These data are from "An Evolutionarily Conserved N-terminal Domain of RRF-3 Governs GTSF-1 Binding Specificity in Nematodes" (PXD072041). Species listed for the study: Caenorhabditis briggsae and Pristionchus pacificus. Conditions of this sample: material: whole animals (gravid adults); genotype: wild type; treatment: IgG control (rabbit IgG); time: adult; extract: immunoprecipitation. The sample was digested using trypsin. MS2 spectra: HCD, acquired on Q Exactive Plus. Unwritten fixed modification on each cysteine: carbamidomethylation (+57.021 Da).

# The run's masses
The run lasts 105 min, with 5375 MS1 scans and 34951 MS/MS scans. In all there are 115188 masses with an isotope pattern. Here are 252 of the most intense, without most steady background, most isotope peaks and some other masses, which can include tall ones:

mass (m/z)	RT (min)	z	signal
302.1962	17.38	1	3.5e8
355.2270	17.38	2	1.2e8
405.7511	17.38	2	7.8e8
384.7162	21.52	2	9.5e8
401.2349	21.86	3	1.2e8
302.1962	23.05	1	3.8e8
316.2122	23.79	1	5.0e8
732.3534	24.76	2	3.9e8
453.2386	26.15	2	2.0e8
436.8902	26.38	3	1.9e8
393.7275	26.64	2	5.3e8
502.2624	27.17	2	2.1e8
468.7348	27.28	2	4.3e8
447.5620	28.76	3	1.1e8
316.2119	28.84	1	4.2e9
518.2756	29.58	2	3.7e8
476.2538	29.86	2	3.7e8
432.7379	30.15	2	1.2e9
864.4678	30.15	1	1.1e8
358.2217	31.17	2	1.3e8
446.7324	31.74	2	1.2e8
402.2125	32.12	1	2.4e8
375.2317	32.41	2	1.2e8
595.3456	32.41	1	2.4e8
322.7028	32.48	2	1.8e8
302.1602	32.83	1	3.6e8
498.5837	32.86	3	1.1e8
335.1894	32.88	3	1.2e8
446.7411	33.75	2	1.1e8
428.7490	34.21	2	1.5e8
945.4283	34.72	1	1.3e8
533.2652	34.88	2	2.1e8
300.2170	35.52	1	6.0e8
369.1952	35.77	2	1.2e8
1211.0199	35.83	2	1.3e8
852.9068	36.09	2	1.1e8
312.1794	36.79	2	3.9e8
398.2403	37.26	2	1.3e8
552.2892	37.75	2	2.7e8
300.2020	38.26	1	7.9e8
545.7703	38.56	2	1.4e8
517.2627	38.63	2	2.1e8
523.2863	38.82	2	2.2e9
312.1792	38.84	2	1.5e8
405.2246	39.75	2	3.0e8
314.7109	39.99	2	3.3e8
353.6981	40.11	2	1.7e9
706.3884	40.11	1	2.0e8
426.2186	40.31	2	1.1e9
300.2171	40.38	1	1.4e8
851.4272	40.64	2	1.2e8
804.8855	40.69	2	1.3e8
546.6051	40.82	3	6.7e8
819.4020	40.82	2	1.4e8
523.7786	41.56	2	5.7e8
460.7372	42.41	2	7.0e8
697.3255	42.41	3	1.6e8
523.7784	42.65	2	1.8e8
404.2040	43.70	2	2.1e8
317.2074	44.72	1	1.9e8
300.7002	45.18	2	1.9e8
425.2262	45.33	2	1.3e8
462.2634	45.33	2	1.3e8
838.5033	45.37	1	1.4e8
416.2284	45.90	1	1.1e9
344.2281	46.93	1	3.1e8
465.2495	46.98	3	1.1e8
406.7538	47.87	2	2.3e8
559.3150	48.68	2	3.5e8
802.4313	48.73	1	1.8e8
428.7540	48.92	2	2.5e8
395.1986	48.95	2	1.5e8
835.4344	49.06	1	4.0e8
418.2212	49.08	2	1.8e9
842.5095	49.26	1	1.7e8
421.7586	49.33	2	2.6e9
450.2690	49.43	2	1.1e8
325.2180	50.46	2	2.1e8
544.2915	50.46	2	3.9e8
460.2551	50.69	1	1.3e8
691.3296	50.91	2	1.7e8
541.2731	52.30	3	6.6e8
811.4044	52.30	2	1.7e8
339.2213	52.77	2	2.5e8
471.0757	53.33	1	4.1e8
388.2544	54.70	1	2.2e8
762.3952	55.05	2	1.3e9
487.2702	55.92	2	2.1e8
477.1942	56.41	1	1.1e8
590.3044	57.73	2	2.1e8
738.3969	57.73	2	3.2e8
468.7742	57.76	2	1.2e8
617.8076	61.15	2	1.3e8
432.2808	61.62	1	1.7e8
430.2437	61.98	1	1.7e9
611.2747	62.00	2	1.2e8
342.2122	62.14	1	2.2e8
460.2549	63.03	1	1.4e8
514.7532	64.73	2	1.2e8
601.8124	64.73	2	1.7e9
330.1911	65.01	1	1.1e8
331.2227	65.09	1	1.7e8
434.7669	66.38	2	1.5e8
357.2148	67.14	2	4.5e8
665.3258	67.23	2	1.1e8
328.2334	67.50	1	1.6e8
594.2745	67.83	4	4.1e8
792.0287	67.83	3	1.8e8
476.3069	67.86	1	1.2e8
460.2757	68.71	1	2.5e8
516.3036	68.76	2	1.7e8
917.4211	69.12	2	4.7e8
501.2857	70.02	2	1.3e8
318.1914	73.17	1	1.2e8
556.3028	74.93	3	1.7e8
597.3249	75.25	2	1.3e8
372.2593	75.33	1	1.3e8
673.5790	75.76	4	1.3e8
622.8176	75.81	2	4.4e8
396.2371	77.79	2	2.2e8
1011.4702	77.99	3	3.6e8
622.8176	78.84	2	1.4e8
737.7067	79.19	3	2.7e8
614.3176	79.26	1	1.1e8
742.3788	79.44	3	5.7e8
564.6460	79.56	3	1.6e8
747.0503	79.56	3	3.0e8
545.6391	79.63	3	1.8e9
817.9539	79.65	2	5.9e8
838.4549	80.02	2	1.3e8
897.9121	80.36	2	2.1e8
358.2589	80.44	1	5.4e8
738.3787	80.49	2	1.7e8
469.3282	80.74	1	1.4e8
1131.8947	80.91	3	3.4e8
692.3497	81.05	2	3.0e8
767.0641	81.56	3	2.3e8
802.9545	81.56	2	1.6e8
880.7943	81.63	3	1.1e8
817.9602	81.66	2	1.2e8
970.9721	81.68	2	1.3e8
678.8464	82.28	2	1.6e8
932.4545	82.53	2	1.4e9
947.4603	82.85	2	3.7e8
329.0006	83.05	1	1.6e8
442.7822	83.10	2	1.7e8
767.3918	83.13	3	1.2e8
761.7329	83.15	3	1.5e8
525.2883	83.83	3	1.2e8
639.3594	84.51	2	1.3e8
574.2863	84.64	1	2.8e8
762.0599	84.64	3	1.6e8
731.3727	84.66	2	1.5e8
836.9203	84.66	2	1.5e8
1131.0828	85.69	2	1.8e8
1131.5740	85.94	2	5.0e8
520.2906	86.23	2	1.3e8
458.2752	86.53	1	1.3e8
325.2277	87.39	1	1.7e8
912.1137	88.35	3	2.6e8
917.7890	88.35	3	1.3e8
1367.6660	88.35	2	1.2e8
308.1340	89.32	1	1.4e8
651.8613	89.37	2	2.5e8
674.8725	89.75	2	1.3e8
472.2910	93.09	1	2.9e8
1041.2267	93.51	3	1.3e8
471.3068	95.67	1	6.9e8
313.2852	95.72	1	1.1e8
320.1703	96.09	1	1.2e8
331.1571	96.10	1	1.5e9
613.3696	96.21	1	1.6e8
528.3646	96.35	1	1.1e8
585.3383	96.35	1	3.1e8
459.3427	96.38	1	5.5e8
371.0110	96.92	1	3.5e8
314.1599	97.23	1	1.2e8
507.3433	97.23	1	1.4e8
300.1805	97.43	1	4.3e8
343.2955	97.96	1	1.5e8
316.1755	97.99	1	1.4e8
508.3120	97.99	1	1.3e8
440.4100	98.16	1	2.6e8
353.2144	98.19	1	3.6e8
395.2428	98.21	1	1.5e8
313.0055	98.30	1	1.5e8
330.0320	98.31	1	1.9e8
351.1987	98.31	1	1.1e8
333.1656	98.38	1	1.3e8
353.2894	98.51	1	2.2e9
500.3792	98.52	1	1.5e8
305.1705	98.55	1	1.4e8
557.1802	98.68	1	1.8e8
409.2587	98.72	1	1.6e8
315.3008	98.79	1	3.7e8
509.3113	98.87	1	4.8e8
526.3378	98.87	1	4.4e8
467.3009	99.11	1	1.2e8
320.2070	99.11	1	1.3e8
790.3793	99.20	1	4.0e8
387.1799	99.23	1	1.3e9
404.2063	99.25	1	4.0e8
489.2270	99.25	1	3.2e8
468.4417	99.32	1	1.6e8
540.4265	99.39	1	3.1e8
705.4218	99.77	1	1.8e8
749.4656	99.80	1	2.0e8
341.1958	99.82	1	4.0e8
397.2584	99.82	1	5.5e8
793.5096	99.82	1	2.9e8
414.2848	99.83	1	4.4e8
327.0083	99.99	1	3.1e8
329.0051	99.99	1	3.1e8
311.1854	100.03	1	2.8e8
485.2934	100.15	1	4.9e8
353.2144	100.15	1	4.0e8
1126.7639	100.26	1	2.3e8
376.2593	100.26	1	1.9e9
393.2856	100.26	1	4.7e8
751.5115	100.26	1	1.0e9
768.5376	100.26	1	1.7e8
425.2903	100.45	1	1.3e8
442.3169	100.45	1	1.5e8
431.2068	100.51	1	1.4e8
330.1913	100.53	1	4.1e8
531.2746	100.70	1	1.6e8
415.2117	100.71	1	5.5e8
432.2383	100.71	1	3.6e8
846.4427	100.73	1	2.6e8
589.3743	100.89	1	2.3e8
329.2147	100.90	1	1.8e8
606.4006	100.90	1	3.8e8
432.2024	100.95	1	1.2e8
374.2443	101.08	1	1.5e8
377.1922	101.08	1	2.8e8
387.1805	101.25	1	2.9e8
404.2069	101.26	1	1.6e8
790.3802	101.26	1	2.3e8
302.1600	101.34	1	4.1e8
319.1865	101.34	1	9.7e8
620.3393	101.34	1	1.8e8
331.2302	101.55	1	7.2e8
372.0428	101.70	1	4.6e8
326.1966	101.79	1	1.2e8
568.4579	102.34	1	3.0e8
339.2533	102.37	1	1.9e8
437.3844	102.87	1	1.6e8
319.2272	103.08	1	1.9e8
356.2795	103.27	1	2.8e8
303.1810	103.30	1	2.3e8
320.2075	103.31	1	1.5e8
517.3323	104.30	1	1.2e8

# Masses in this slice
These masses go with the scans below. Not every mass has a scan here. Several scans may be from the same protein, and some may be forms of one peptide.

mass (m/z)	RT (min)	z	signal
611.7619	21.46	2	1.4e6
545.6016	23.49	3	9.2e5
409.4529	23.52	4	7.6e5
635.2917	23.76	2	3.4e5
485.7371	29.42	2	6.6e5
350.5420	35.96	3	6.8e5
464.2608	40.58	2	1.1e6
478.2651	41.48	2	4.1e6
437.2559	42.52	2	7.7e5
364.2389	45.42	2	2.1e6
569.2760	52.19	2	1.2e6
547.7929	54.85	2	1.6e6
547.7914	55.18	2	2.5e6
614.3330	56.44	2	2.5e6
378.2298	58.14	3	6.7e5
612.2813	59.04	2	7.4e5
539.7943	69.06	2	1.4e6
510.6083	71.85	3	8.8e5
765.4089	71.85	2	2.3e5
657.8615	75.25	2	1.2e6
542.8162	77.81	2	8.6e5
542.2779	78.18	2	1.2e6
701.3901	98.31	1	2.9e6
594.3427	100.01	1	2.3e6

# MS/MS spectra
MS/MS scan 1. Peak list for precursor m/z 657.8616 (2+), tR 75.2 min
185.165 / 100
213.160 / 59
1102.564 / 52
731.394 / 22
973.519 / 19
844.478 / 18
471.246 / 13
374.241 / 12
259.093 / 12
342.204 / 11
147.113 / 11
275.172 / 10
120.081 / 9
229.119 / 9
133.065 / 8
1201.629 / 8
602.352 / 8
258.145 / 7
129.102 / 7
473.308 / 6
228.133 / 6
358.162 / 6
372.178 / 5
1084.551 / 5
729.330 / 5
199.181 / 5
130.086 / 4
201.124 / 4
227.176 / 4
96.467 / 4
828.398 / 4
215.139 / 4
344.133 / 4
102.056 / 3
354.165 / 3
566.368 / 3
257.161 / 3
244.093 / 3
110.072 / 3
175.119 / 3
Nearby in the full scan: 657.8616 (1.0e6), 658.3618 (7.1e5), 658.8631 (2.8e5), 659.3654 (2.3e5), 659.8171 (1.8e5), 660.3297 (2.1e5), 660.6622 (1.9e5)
Best hit: IVEEIEEVVQK
Reliability: very high
From: Ketn-1 (WBGene00115220, A0A2A6C1B7, Pristionchus pacificus)
Identified fragments:
m/z 185.165: a2
m/z 213.160: b2
m/z 1102.564: y9
m/z 731.394: y6
m/z 973.519: y8
m/z 844.478: y7
m/z 471.246: b4
m/z 374.241: y3
m/z 259.093: internal EE
m/z 342.204: b3
m/z 147.113: y1
m/z 275.172: y2
m/z 229.119: internal VE
m/z 1201.629: y10
m/z 602.352: y5
m/z 258.145: y2-NH3
m/z 129.102: y1-H2O
m/z 473.308: y4
m/z 228.133: internal VQ
m/z 358.162: internal VEE
m/z 372.178: internal EEI
m/z 1084.551: y9-H2O
m/z 130.086: y1-NH3
m/z 201.124: internal VE-CO
m/z 102.056: imm. E
m/z 354.165: internal EEI-H2O
m/z 257.161: y2-H2O

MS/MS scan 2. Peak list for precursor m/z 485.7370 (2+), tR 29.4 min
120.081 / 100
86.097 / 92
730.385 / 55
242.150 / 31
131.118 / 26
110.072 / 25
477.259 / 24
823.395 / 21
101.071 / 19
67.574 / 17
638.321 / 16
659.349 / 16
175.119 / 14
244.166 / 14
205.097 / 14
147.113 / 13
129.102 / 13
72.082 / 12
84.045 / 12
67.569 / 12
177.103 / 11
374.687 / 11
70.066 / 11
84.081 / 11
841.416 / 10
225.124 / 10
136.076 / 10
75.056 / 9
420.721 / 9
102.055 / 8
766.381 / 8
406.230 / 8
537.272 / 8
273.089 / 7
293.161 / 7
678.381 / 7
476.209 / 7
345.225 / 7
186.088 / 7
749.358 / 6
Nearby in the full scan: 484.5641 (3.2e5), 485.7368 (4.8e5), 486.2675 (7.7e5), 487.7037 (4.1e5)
Best hit: FGQTMTSAK
Reliability: very high
From: Ketn-1 (WBGene00115220, A0A2A6C1B7, Pristionchus pacificus)
Identified fragments:
m/z 120.081: imm. F
m/z 823.395: y8
m/z 101.071: imm. Q
m/z 638.321: y6
m/z 205.097: b2
m/z 147.113: y1
m/z 129.102: y1-H2O
m/z 84.045: imm. Q-NH3
m/z 177.103: a2
m/z 374.687: y7-H2O++
m/z 84.081: imm. K-NH3
m/z 766.381: y7
m/z 406.230: y4
m/z 537.272: y5
m/z 749.358: y7-NH3

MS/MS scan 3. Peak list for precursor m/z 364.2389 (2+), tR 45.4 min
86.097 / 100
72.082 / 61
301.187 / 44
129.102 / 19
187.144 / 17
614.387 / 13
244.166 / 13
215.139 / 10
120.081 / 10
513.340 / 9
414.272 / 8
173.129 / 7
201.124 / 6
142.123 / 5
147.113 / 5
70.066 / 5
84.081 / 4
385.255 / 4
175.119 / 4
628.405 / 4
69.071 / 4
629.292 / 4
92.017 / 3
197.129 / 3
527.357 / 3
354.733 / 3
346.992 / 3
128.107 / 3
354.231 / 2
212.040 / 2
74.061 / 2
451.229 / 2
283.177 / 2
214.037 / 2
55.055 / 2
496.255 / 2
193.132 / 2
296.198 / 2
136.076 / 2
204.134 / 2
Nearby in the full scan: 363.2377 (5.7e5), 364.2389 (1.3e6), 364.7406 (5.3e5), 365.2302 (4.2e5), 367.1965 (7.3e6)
Best hit: ITVLPGK
Reliability: very high
From: Ketn-1 (WBGene00115220, A0A2A6C1B7, Pristionchus pacificus)
Identified fragments:
m/z 86.097: imm. L/I
m/z 72.082: imm. V
m/z 301.187: y3
m/z 129.102: y1-H2O
m/z 187.144: a2
m/z 614.387: y6
m/z 215.139: b2
m/z 513.340: y5
m/z 414.272: y4
m/z 173.129: internal TV-CO
m/z 201.124: internal TV
m/z 147.113: y1
m/z 70.066: imm. P
m/z 84.081: imm. K-NH3
m/z 197.129: b2-H2O
m/z 74.061: imm. T
m/z 283.177: y3-H2O
m/z 296.198: b3-H2O
m/z 204.134: y2

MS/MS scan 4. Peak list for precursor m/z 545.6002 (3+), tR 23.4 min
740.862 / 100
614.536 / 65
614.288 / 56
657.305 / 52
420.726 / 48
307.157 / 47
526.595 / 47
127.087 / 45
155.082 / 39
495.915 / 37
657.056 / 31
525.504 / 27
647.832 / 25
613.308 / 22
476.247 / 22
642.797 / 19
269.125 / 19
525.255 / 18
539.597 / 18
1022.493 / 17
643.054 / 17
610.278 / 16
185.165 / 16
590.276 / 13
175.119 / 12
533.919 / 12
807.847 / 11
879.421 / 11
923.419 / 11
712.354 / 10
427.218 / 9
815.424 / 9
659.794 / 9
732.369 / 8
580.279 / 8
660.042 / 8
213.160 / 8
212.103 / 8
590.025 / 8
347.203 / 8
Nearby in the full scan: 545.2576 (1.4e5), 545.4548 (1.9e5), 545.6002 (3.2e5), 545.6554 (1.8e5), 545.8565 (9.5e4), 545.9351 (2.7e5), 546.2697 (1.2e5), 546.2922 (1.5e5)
Best hit: GPGEERPEAVHEATR
Reliability: very high
From: Ketn-1 (WBGene00115220, A0A2A6C1B7, Pristionchus pacificus)
Identified fragments:
m/z 740.862: y13++
m/z 307.157: y5++
m/z 526.595: y14+++
m/z 127.087: a2
m/z 155.082: b2
m/z 647.832: y11++
m/z 613.308: y5
m/z 476.247: y4
m/z 539.597: p-H2O+++
m/z 1022.493: b10
m/z 175.119: y1
m/z 923.419: b9
m/z 712.354: y12++
m/z 580.279: b11++
m/z 212.103: b3
m/z 347.203: y3

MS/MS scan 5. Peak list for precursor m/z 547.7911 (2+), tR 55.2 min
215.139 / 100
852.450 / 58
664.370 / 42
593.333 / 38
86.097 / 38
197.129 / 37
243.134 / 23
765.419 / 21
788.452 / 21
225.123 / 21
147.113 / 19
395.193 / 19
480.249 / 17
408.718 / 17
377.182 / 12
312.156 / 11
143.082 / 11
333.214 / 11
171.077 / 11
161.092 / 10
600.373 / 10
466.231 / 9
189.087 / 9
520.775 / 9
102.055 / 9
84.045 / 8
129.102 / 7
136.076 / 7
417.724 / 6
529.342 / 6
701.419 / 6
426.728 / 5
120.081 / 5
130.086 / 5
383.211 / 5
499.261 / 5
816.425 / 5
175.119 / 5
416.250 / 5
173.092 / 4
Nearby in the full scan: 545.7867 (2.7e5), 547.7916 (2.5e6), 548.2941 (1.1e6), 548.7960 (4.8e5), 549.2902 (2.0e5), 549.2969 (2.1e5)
Best hit: ELSTALM(+15.99)SVK
Reliability: very high
From: Sel-9 (WBGene00091877, A0A454XPQ7, Pristionchus pacificus)
Identified fragments:
m/z 215.139: a2
m/z 852.450: y8
m/z 664.370: y6
m/z 593.333: y5
m/z 86.097: imm. L/I
m/z 243.134: b2
m/z 765.419: y7
m/z 788.452: y8-CH4SO
m/z 225.123: b2-H2O
m/z 147.113: y1
m/z 480.249: y4
m/z 312.156: b3-H2O
m/z 333.214: y3
m/z 171.077: internal ST-H2O
m/z 161.092: internal ST-CO
m/z 600.373: y6-CH4SO
m/z 189.087: internal ST
m/z 102.055: a1
m/z 84.045: imm. E-H2O
m/z 129.102: y1-H2O
m/z 417.724: y8-H2O++
m/z 701.419: y7-CH4SO
m/z 426.728: y8++
m/z 130.086: y1-NH3
m/z 383.211: y7++
m/z 416.250: y4-CH4SO
m/z 173.092: internal TA

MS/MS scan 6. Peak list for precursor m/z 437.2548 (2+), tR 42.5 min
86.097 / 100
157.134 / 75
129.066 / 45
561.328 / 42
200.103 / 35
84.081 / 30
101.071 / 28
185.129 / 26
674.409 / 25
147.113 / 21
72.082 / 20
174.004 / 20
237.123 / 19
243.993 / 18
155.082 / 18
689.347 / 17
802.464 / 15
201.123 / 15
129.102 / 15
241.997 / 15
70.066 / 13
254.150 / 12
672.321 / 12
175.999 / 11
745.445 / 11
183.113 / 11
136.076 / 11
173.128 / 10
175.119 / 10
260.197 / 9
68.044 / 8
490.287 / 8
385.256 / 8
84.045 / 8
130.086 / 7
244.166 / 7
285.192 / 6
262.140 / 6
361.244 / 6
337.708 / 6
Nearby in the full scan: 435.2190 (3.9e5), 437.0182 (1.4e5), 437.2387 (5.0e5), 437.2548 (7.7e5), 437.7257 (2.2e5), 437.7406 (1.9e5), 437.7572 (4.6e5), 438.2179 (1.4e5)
Best hit: AGALAETLK
Reliability: very high
From: phenylalanine 4-monooxygenase (WBGene00108767, A0A2A6B6S3, Pristionchus pacificus)
Identified fragments:
m/z 86.097: imm. L/I
m/z 157.134: internal AL-CO
m/z 129.066: b2
m/z 561.328: y5
m/z 200.103: b3
m/z 84.081: imm. K-NH3
m/z 101.071: a2
m/z 185.129: internal AL
m/z 674.409: y6
m/z 147.113: y1
m/z 802.464: y8
m/z 129.102: y1-H2O
m/z 745.445: y7
m/z 260.197: y2
m/z 490.287: y4
m/z 84.045: imm. E-H2O
m/z 130.086: y1-NH3
m/z 361.244: y3
m/z 337.708: y6++

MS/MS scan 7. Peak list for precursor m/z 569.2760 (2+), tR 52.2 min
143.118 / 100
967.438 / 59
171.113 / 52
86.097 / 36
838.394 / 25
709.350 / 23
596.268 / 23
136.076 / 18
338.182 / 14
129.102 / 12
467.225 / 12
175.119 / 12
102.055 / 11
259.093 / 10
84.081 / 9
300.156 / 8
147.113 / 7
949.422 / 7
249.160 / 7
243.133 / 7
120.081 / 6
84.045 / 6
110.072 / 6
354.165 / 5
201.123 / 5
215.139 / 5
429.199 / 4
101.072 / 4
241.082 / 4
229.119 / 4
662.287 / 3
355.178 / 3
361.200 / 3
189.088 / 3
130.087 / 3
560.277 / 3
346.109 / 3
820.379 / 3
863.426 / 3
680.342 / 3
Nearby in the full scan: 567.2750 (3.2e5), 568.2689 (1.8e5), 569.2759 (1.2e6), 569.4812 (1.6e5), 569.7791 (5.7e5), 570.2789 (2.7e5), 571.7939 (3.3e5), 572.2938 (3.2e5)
Best hit: AVEELEEYR
Reliability: very high
From: Ketn-1 (WBGene00115220, A0A2A6C1B7, Pristionchus pacificus)
Identified fragments:
m/z 143.118: a2
m/z 967.438: y7
m/z 171.113: b2
m/z 86.097: imm. L/I
m/z 838.394: y6
m/z 709.350: y5
m/z 596.268: y4
m/z 136.076: imm. Y
m/z 338.182: y2
m/z 467.225: y3
m/z 175.119: y1
m/z 102.055: imm. E
m/z 259.093: internal EE
m/z 300.156: b3
m/z 949.422: y7-H2O
m/z 243.133: internal EL
m/z 84.045: imm. E-H2O
m/z 201.123: internal VE-CO
m/z 215.139: internal EL-CO
m/z 429.199: b4
m/z 241.082: internal EE-H2O
m/z 229.119: internal VE
m/z 355.178: y5++
m/z 820.379: y6-H2O

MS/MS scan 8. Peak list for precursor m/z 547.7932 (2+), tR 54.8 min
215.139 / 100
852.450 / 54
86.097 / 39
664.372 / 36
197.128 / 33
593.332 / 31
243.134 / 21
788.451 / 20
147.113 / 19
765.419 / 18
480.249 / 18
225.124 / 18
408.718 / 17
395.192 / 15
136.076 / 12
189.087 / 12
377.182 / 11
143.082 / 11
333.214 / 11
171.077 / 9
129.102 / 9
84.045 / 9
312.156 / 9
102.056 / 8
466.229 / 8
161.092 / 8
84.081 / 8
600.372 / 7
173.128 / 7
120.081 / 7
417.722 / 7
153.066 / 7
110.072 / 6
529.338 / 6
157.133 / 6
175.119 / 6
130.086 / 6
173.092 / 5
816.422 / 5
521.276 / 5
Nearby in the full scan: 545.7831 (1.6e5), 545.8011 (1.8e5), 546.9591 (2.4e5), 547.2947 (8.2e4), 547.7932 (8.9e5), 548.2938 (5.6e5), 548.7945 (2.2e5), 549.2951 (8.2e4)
Same precursor as scan 5 and at about the same time. The peaks in common include that scan's b2, y1, y3, y4, y5, y6, y7 and y8.
Best hit: ELSTALM(+15.99)SVK
Reliability: very high
From: Sel-9 (WBGene00091877, A0A454XPQ7, Pristionchus pacificus)
Identified fragments:
m/z 215.139: a2
m/z 852.450: y8
m/z 86.097: imm. L/I
m/z 664.372: y6
m/z 593.332: y5
m/z 243.134: b2
m/z 788.451: y8-CH4SO
m/z 147.113: y1
m/z 765.419: y7
m/z 480.249: y4
m/z 225.124: b2-H2O
m/z 189.087: internal ST
m/z 333.214: y3
m/z 171.077: internal ST-H2O
m/z 129.102: y1-H2O
m/z 84.045: imm. E-H2O
m/z 312.156: b3-H2O
m/z 102.056: a1
m/z 161.092: internal ST-CO
m/z 84.081: imm. K-NH3
m/z 600.372: y6-CH4SO
m/z 417.722: y8-H2O++
m/z 529.338: y5-CH4SO
m/z 130.086: y1-NH3
m/z 173.092: internal TA

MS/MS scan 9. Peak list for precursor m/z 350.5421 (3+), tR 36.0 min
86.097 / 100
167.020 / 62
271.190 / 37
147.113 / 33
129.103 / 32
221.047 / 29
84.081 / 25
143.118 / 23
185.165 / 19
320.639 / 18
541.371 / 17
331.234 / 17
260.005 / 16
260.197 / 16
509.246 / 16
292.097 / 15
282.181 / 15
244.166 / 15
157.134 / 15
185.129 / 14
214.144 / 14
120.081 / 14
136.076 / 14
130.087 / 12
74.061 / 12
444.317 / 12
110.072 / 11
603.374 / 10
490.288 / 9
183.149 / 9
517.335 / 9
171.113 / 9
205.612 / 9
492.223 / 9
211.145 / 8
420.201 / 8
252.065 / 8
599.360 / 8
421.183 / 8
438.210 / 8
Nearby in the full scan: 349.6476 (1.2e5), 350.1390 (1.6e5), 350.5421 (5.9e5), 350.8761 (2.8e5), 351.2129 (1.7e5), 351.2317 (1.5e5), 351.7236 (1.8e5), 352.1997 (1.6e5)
Best hit: QHTAAPLALK
Reliability: very high
From: Ketn-1 (WBGene00115220, A0A2A6C1B7, Pristionchus pacificus)
Identified fragments:
m/z 86.097: imm. L/I
m/z 271.190: y5++
m/z 147.113: y1
m/z 129.103: y1-H2O
m/z 84.081: imm. K-NH3
m/z 541.371: y5
m/z 331.234: y3
m/z 260.197: y2
m/z 509.246: b5
m/z 282.181: internal APL
m/z 157.134: internal LA-CO
m/z 185.129: internal LA
m/z 130.087: y1-NH3
m/z 74.061: y1++
m/z 444.317: y4
m/z 110.072: imm. H
m/z 183.149: internal PL-CO
m/z 492.223: b5-NH3
m/z 211.145: internal PL
m/z 420.201: b4-H2O
m/z 421.183: b4-NH3
m/z 438.210: b4

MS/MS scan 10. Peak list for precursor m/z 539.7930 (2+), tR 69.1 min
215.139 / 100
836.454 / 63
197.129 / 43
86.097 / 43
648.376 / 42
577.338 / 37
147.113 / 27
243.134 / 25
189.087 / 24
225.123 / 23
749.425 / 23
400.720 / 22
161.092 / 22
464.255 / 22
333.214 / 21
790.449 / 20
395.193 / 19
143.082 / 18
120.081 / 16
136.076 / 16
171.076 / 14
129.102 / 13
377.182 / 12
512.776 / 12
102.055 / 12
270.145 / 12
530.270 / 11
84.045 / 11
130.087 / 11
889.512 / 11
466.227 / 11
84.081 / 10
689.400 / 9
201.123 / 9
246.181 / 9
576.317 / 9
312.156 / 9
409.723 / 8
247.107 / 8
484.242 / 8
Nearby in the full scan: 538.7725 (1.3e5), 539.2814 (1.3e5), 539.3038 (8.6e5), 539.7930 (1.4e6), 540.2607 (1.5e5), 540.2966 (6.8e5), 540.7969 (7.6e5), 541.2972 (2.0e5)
Against scan 5, this peptide measures about 16.00 Da lighter. Recurring here: scan 5's b2, y1 and y3. Moved by the same mass: scan 5's y4 to 464.255, y5 to 577.338, y6 to 648.376, y7 to 749.425, y8 to 836.454.
Best hit: ELSTALMSVK
Reliability: very high
From: Sel-9 (WBGene00091877, A0A454XPQ7, Pristionchus pacificus)
Identified fragments:
m/z 215.139: a2
m/z 836.454: y8
m/z 86.097: imm. L/I
m/z 648.376: y6
m/z 577.338: y5
m/z 147.113: y1
m/z 243.134: b2
m/z 189.087: internal ST
m/z 225.123: b2-H2O
m/z 749.425: y7
m/z 161.092: internal ST-CO
m/z 464.255: y4
m/z 333.214: y3
m/z 171.076: internal ST-H2O
m/z 129.102: y1-H2O
m/z 102.055: a1
m/z 84.045: imm. E-H2O
m/z 130.087: y1-NH3
m/z 84.081: imm. K-NH3
m/z 201.123: internal LS
m/z 246.181: y2
m/z 312.156: b3-H2O
m/z 409.723: y8-H2O++
m/z 484.242: b5-H2O

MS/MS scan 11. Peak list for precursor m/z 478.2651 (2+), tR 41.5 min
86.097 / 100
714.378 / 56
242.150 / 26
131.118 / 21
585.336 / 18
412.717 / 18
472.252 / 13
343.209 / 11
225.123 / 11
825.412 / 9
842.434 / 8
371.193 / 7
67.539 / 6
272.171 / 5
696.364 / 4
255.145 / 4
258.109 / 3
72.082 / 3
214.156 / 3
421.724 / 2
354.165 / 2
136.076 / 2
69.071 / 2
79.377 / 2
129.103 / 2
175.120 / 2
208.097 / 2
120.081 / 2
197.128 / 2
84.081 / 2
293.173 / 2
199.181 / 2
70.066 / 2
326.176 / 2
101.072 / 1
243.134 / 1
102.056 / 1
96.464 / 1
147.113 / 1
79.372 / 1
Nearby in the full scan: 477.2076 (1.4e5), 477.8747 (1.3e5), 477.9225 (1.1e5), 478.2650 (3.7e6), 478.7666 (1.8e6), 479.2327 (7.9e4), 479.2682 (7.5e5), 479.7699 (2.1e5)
Best hit: IQEIEAPR
Reliability: very high
From: Ketn-1 (WBGene00115220, A0A2A6C1B7, Pristionchus pacificus)
Identified fragments:
m/z 86.097: imm. L/I
m/z 714.378: y6
m/z 242.150: b2
m/z 585.336: y5
m/z 412.717: y7-H2O++
m/z 472.252: y4
m/z 343.209: y3
m/z 225.123: b2-NH3
m/z 825.412: y7-NH3
m/z 842.434: y7
m/z 371.193: b3
m/z 272.171: y2
m/z 696.364: y6-H2O
m/z 255.145: y2-NH3
m/z 258.109: internal QE
m/z 214.156: a2
m/z 421.724: y7++
m/z 354.165: b3-NH3
m/z 175.120: y1
m/z 293.173: y5++
m/z 70.066: imm. P
m/z 101.072: imm. Q
m/z 243.134: internal EI
m/z 102.056: imm. E

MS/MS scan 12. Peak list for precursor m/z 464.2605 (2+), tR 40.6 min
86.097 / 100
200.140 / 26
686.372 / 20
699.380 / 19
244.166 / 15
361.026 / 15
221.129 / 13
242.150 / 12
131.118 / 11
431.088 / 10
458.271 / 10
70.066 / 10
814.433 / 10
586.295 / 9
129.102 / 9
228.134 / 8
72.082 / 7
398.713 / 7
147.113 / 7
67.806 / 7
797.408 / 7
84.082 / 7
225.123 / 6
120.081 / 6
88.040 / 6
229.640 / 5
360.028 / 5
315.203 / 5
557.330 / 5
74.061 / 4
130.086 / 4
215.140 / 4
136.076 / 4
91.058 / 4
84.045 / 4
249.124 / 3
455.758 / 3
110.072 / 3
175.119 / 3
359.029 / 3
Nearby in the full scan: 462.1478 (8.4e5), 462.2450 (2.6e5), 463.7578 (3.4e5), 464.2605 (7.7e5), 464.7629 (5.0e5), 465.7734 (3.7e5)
Best hit: IQELEAPK
Reliability: low
Other candidates: IQEIEAPK, low
From: Ketn-1 (WBGene00115220, A0A2A6C1B7, Pristionchus pacificus)
Identified fragments, taking the likeliest candidate:
m/z 86.097: imm. L/I
m/z 686.372: y6
m/z 244.166: y2
m/z 242.150: b2
m/z 70.066: imm. P
m/z 814.433: y7
m/z 129.102: y1-H2O
m/z 398.713: y7-H2O++
m/z 147.113: y1
m/z 797.408: y7-NH3
m/z 84.082: imm. K-NH3
m/z 225.123: b2-NH3
m/z 315.203: y3
m/z 557.330: y5
m/z 130.086: y1-NH3
m/z 84.045: imm. E-H2O

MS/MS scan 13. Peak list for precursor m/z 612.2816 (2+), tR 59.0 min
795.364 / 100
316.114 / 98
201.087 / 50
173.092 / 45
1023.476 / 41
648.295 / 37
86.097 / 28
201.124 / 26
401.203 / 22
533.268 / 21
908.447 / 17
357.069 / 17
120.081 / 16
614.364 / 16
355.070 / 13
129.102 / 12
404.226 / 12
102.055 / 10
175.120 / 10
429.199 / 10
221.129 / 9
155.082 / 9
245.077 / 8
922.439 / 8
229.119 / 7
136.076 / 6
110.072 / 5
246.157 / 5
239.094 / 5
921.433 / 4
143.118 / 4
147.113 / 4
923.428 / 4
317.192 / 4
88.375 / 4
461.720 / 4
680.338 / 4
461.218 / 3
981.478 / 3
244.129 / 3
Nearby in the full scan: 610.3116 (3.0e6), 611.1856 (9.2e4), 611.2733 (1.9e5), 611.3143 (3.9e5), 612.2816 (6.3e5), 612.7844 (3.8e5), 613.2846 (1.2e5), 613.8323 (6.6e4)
Best hit: AEDIFDESAAR
Reliability: very high
From: Ketn-1 (WBGene00115220, A0A2A6C1B7, Pristionchus pacificus)
Identified fragments:
m/z 795.364: y7
m/z 316.114: b3
m/z 201.087: b2
m/z 173.092: a2
m/z 1023.476: y9
m/z 648.295: y6
m/z 86.097: imm. L/I
m/z 201.124: internal DI-CO
m/z 401.203: a4
m/z 533.268: y5
m/z 908.447: y8
m/z 120.081: imm. F
m/z 404.226: y4
m/z 102.055: imm. E
m/z 175.120: y1
m/z 429.199: b4
m/z 245.077: internal ED
m/z 229.119: internal DI
m/z 246.157: y2
m/z 317.192: y3

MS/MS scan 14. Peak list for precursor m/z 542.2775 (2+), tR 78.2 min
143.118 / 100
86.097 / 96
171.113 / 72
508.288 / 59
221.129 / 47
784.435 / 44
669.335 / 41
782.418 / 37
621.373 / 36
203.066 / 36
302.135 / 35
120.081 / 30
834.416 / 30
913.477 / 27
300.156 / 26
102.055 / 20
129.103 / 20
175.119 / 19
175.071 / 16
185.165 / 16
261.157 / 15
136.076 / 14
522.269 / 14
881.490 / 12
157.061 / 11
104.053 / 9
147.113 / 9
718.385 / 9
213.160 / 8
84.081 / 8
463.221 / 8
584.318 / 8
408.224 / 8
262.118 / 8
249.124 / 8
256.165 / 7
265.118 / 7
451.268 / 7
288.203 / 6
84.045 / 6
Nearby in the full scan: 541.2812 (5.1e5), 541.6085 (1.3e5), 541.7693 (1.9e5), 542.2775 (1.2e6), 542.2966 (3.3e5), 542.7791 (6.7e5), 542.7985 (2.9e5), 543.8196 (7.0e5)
Best hit: unidentified

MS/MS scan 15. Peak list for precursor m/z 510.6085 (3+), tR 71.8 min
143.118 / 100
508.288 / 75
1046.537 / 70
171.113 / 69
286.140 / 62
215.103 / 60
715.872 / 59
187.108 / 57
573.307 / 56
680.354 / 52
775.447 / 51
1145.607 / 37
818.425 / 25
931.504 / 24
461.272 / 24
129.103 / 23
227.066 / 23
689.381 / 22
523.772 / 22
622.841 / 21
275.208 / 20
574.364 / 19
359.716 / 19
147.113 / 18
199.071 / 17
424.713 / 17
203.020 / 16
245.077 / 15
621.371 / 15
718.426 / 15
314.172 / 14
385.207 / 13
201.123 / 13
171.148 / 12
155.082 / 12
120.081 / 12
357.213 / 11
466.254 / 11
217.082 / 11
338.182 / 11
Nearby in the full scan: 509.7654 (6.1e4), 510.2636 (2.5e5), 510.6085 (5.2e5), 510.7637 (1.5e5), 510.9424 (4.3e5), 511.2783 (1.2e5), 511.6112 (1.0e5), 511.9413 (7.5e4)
Best hit: VADVVDLEDIGEKK
Reliability: very high
From: CDGSH iron-sulfur domain-containing protein 2 homologue (WBGene00111894, A0A2A6CW24, Pristionchus pacificus)
Identified fragments:
m/z 143.118: a2
m/z 1046.537: y9
m/z 171.113: b2
m/z 286.140: b3
m/z 215.103: internal DV
m/z 715.872: y13++
m/z 187.108: internal DV-CO
m/z 573.307: y10++
m/z 680.354: y12++
m/z 1145.607: y10
m/z 818.425: y7
m/z 931.504: y8
m/z 461.272: y4
m/z 129.103: y1-H2O
m/z 227.066: internal ED-H2O
m/z 689.381: y6
m/z 523.772: y9++
m/z 622.841: y11++
m/z 275.208: y2
m/z 147.113: y1
m/z 245.077: internal ED
m/z 314.172: internal DVV
m/z 385.207: b4
m/z 357.213: a4
m/z 466.254: y8++
m/z 217.082: internal ED-CO

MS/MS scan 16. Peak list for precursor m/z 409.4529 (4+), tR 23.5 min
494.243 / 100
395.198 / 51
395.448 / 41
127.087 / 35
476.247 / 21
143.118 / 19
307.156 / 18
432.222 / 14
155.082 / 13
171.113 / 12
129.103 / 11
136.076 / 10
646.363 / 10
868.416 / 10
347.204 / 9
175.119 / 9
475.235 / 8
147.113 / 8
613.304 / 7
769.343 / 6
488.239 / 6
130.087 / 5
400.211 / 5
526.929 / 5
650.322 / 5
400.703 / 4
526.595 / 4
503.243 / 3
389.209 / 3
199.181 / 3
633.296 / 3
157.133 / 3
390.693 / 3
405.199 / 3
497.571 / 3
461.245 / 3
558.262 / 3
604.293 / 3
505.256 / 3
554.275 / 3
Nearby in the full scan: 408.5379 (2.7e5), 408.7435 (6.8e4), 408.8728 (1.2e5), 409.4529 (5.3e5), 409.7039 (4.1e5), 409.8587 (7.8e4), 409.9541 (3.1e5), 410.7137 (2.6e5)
The same neutral mass as scan 4, at another charge and at about the same time. The peaks in common include scan 4's b2, y1, y3, y4, y5, y5++ and y14+++.
Best hit: GPGEERPEAVHEATR
Reliability: very high
From: Ketn-1 (WBGene00115220, A0A2A6C1B7, Pristionchus pacificus)
Identified fragments:
m/z 494.243: y13+++
m/z 395.198: y14++++
m/z 395.448: y14++++ 13C
m/z 127.087: a2
m/z 476.247: y4
m/z 143.118: internal AV-CO
m/z 307.156: y5++
m/z 432.222: y11+++
m/z 155.082: b2
m/z 171.113: internal AV
m/z 347.204: y3
m/z 175.119: y1
m/z 475.235: y12+++
m/z 613.304: y5
m/z 526.929: y14+++ 13C
m/z 526.595: y14+++
m/z 389.209: y10+++
m/z 405.199: p-NH3++++
m/z 505.256: y9++

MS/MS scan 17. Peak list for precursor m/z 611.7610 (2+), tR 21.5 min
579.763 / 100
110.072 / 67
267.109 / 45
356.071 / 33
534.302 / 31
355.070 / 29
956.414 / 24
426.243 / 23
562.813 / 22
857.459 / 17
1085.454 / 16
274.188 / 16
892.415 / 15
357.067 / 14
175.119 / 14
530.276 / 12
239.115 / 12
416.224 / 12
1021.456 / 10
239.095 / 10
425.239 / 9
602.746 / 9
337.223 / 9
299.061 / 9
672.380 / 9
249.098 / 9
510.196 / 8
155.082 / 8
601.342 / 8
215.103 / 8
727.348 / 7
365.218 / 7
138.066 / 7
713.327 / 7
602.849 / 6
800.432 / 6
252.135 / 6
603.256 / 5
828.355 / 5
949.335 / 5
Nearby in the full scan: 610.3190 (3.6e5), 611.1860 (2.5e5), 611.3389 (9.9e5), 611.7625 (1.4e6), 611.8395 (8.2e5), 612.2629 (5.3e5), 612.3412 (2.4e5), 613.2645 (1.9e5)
Best hit: HEQDYM(+15.99)EVR
Reliability: very high
From: Sel-9 (WBGene00091877, A0A454XPQ7, Pristionchus pacificus)
Identified fragments:
m/z 579.763: p-CH4SO++
m/z 110.072: imm. H
m/z 267.109: b2
m/z 956.414: y7
m/z 1085.454: y8
m/z 274.188: y2
m/z 892.415: y7-CH4SO
m/z 175.119: y1
m/z 239.115: a2
m/z 1021.456: y8-CH4SO
m/z 249.098: b2-H2O
m/z 510.196: b4
m/z 713.327: y5
m/z 828.355: y6
m/z 949.335: b7

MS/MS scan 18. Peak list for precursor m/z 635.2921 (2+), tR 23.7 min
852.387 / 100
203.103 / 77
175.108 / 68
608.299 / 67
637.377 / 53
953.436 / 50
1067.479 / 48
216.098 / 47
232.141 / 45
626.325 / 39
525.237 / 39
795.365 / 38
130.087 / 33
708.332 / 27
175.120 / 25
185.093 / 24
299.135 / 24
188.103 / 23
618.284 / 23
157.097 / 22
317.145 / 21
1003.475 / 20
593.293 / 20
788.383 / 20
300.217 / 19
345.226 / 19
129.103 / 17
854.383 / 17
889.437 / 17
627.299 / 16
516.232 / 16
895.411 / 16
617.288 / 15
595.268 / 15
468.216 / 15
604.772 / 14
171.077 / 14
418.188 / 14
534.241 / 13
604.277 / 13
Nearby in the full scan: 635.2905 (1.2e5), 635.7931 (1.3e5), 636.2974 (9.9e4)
Best hit: TTNTGSTM(+15.99)DIGR
Reliability: very high
From: Ketn-1 (WBGene00115220, A0A2A6C1B7, Pristionchus pacificus)
Identified fragments:
m/z 852.387: y8
m/z 203.103: b2
m/z 175.108: a2
m/z 953.436: y9
m/z 1067.479: y10
m/z 216.098: internal TN
m/z 232.141: y2
m/z 525.237: y10-H2O++
m/z 795.365: y7
m/z 708.332: y6
m/z 175.120: y1
m/z 185.093: b2-H2O
m/z 299.135: b3-H2O
m/z 188.103: internal TN-CO
m/z 317.145: b3
m/z 1003.475: y10-CH4SO
m/z 345.226: y3
m/z 889.437: y9-CH4SO
m/z 468.216: y9-H2O++
m/z 418.188: b4
m/z 534.241: y10++

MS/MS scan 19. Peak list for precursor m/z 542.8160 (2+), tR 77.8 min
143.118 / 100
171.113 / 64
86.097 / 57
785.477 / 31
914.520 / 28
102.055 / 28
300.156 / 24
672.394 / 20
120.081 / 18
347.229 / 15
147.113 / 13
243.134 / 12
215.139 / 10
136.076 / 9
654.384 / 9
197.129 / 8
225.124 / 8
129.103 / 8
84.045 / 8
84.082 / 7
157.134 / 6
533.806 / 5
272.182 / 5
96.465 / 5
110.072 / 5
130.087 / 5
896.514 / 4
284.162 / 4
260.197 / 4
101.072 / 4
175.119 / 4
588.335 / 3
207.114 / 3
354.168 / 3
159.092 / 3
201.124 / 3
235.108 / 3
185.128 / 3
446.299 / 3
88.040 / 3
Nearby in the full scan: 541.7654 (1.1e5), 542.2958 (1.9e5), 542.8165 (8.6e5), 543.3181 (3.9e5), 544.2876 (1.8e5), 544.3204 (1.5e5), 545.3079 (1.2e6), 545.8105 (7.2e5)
Best hit: GLELEPVSLK
Reliability: very high
From: Ketn-1 (WBGene00115220, A0A2A6C1B7, Pristionchus pacificus)
Identified fragments:
m/z 143.118: a2
m/z 171.113: b2
m/z 86.097: imm. L/I
m/z 785.477: y7
m/z 914.520: y8
m/z 102.055: imm. E
m/z 300.156: b3
m/z 672.394: y6
m/z 347.229: y3
m/z 147.113: y1
m/z 243.134: internal LE
m/z 215.139: internal LE-CO
m/z 654.384: y6-H2O
m/z 197.129: internal PV
m/z 225.124: internal LE-H2O
m/z 129.103: y1-H2O
m/z 84.045: imm. E-H2O
m/z 84.082: imm. K-NH3
m/z 533.806: p-H2O++
m/z 272.182: y5++
m/z 130.087: y1-NH3
m/z 896.514: y8-H2O
m/z 284.162: internal PVS
m/z 260.197: y2
m/z 201.124: internal SL
m/z 446.299: y4

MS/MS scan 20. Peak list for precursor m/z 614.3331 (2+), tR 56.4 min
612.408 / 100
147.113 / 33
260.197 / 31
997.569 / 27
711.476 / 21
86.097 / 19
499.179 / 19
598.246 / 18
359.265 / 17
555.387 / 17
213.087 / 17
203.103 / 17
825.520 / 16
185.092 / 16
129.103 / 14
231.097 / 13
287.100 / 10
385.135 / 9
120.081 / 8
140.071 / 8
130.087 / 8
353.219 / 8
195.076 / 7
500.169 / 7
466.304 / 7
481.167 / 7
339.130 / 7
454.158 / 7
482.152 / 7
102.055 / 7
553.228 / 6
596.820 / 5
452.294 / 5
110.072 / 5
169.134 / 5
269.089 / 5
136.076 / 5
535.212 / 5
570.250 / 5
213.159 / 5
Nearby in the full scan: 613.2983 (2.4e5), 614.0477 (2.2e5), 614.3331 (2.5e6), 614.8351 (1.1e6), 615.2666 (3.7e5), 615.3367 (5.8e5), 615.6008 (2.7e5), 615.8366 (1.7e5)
Best hit: ETGDNVGPVVIK
Reliability: very high
From: CDGSH iron-sulfur domain-containing protein 2 homologue (WBGene00111894, A0A2A6CW24, Pristionchus pacificus)
Identified fragments:
m/z 612.408: y6
m/z 147.113: y1
m/z 260.197: y2
m/z 997.569: y10
m/z 711.476: y7
m/z 86.097: imm. L/I
m/z 499.179: b5-H2O
m/z 598.246: b6-H2O
m/z 359.265: y3
m/z 555.387: y5
m/z 213.087: b2-H2O
m/z 203.103: a2
m/z 825.520: y8
m/z 129.103: y1-H2O
m/z 231.097: b2
m/z 287.100: internal GDN
m/z 385.135: b4-H2O
m/z 130.087: y1-NH3
m/z 353.219: internal VGPV
m/z 102.055: a1
m/z 213.159: internal VI

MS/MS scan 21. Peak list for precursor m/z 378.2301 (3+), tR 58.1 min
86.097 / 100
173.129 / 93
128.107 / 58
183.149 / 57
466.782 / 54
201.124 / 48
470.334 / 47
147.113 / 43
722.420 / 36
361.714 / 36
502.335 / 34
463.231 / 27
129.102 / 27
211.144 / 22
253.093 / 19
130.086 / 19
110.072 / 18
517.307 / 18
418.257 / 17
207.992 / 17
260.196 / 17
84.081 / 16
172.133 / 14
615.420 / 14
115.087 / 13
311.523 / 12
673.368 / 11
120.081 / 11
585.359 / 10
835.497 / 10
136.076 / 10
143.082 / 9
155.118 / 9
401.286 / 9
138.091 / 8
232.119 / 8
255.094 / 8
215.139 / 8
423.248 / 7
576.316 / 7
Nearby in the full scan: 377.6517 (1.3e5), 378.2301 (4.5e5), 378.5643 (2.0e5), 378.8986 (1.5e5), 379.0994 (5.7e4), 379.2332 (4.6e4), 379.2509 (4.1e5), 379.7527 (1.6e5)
Best hit: VTPIHDPLLK
Reliability: very high
From: Ketn-1 (WBGene00115220, A0A2A6C1B7, Pristionchus pacificus)
Identified fragments:
m/z 86.097: imm. L/I
m/z 173.129: a2
m/z 183.149: internal PI-CO
m/z 466.782: y8++
m/z 201.124: b2
m/z 470.334: y4
m/z 147.113: y1
m/z 722.420: y6
m/z 361.714: y6++
m/z 463.231: internal PIHD
m/z 129.102: y1-H2O
m/z 211.144: internal PI
m/z 253.093: internal HD
m/z 130.086: y1-NH3
m/z 110.072: imm. H
m/z 517.307: y9++
m/z 418.257: y7++
m/z 260.196: y2
m/z 84.081: imm. K-NH3
m/z 311.523: y8+++
m/z 673.368: internal PIHDPL
m/z 585.359: y5
m/z 835.497: y7

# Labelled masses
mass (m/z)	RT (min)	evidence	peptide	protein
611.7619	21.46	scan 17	HEQDYM(+15.99)EVR	Sel-9 (A0A454XPQ7)
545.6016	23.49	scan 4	GPGEERPEAVHEATR	Ketn-1 (A0A2A6C1B7)
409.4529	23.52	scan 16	GPGEERPEAVHEATR	Ketn-1 (A0A2A6C1B7)
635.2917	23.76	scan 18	TTNTGSTM(+15.99)DIGR	Ketn-1 (A0A2A6C1B7)
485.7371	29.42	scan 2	FGQTMTSAK	Ketn-1 (A0A2A6C1B7)
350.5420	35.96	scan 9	QHTAAPLALK	Ketn-1 (A0A2A6C1B7)
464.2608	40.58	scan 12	IQELEAPK (I or L uncertain)	Ketn-1 (A0A2A6C1B7)
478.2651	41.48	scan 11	IQEIEAPR	Ketn-1 (A0A2A6C1B7)
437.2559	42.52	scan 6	AGALAETLK	phenylalanine 4-monooxygenase (A0A2A6B6S3)
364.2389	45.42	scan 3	ITVLPGK	Ketn-1 (A0A2A6C1B7)
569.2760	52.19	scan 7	AVEELEEYR	Ketn-1 (A0A2A6C1B7)
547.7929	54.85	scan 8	ELSTALM(+15.99)SVK	Sel-9 (A0A454XPQ7)
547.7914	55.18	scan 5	ELSTALM(+15.99)SVK	Sel-9 (A0A454XPQ7)
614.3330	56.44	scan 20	ETGDNVGPVVIK	CDGSH iron-sulfur domain-containing protein 2 homologue (A0A2A6CW24)
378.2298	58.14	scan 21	VTPIHDPLLK	Ketn-1 (A0A2A6C1B7)
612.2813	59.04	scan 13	AEDIFDESAAR	Ketn-1 (A0A2A6C1B7)
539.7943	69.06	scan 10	ELSTALMSVK	Sel-9 (A0A454XPQ7)
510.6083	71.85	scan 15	VADVVDLEDIGEKK	CDGSH iron-sulfur domain-containing protein 2 homologue (A0A2A6CW24)
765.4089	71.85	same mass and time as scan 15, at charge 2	VADVVDLEDIGEKK	CDGSH iron-sulfur domain-containing protein 2 homologue (A0A2A6CW24)
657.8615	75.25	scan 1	IVEEIEEVVQK	Ketn-1 (A0A2A6C1B7)
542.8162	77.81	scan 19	GLELEPVSLK	Ketn-1 (A0A2A6C1B7)
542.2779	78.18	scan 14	not assigned	-
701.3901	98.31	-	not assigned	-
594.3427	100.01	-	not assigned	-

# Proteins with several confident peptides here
- Scans 1, 2, 3, 4, 7, 9, 11, 12, 13, 16, 18, 19 and 21: 12 peptides of Ketn-1 (WBGene00115220, A0A2A6C1B7, Pristionchus pacificus). These scans cover residues 2493-2507, 2617-2624, 2881-2899, 3407-3415, 3829-3838, 3895-3901, 3923-3943, 4025-4033, 4266-4275 and 4521-4532 of its 4883 residues.
- Scans 5, 8, 10 and 17: 2 peptides of Sel-9 (WBGene00091877, A0A454XPQ7, Pristionchus pacificus). These scans cover residues 138-156 of its 203 residues.
- Scans 15 and 20: 2 peptides of CDGSH iron-sulfur domain-containing protein 2 homologue (WBGene00111894, A0A2A6CW24, Pristionchus pacificus). These scans cover residues 87-100 and 124-135 of its 138 residues.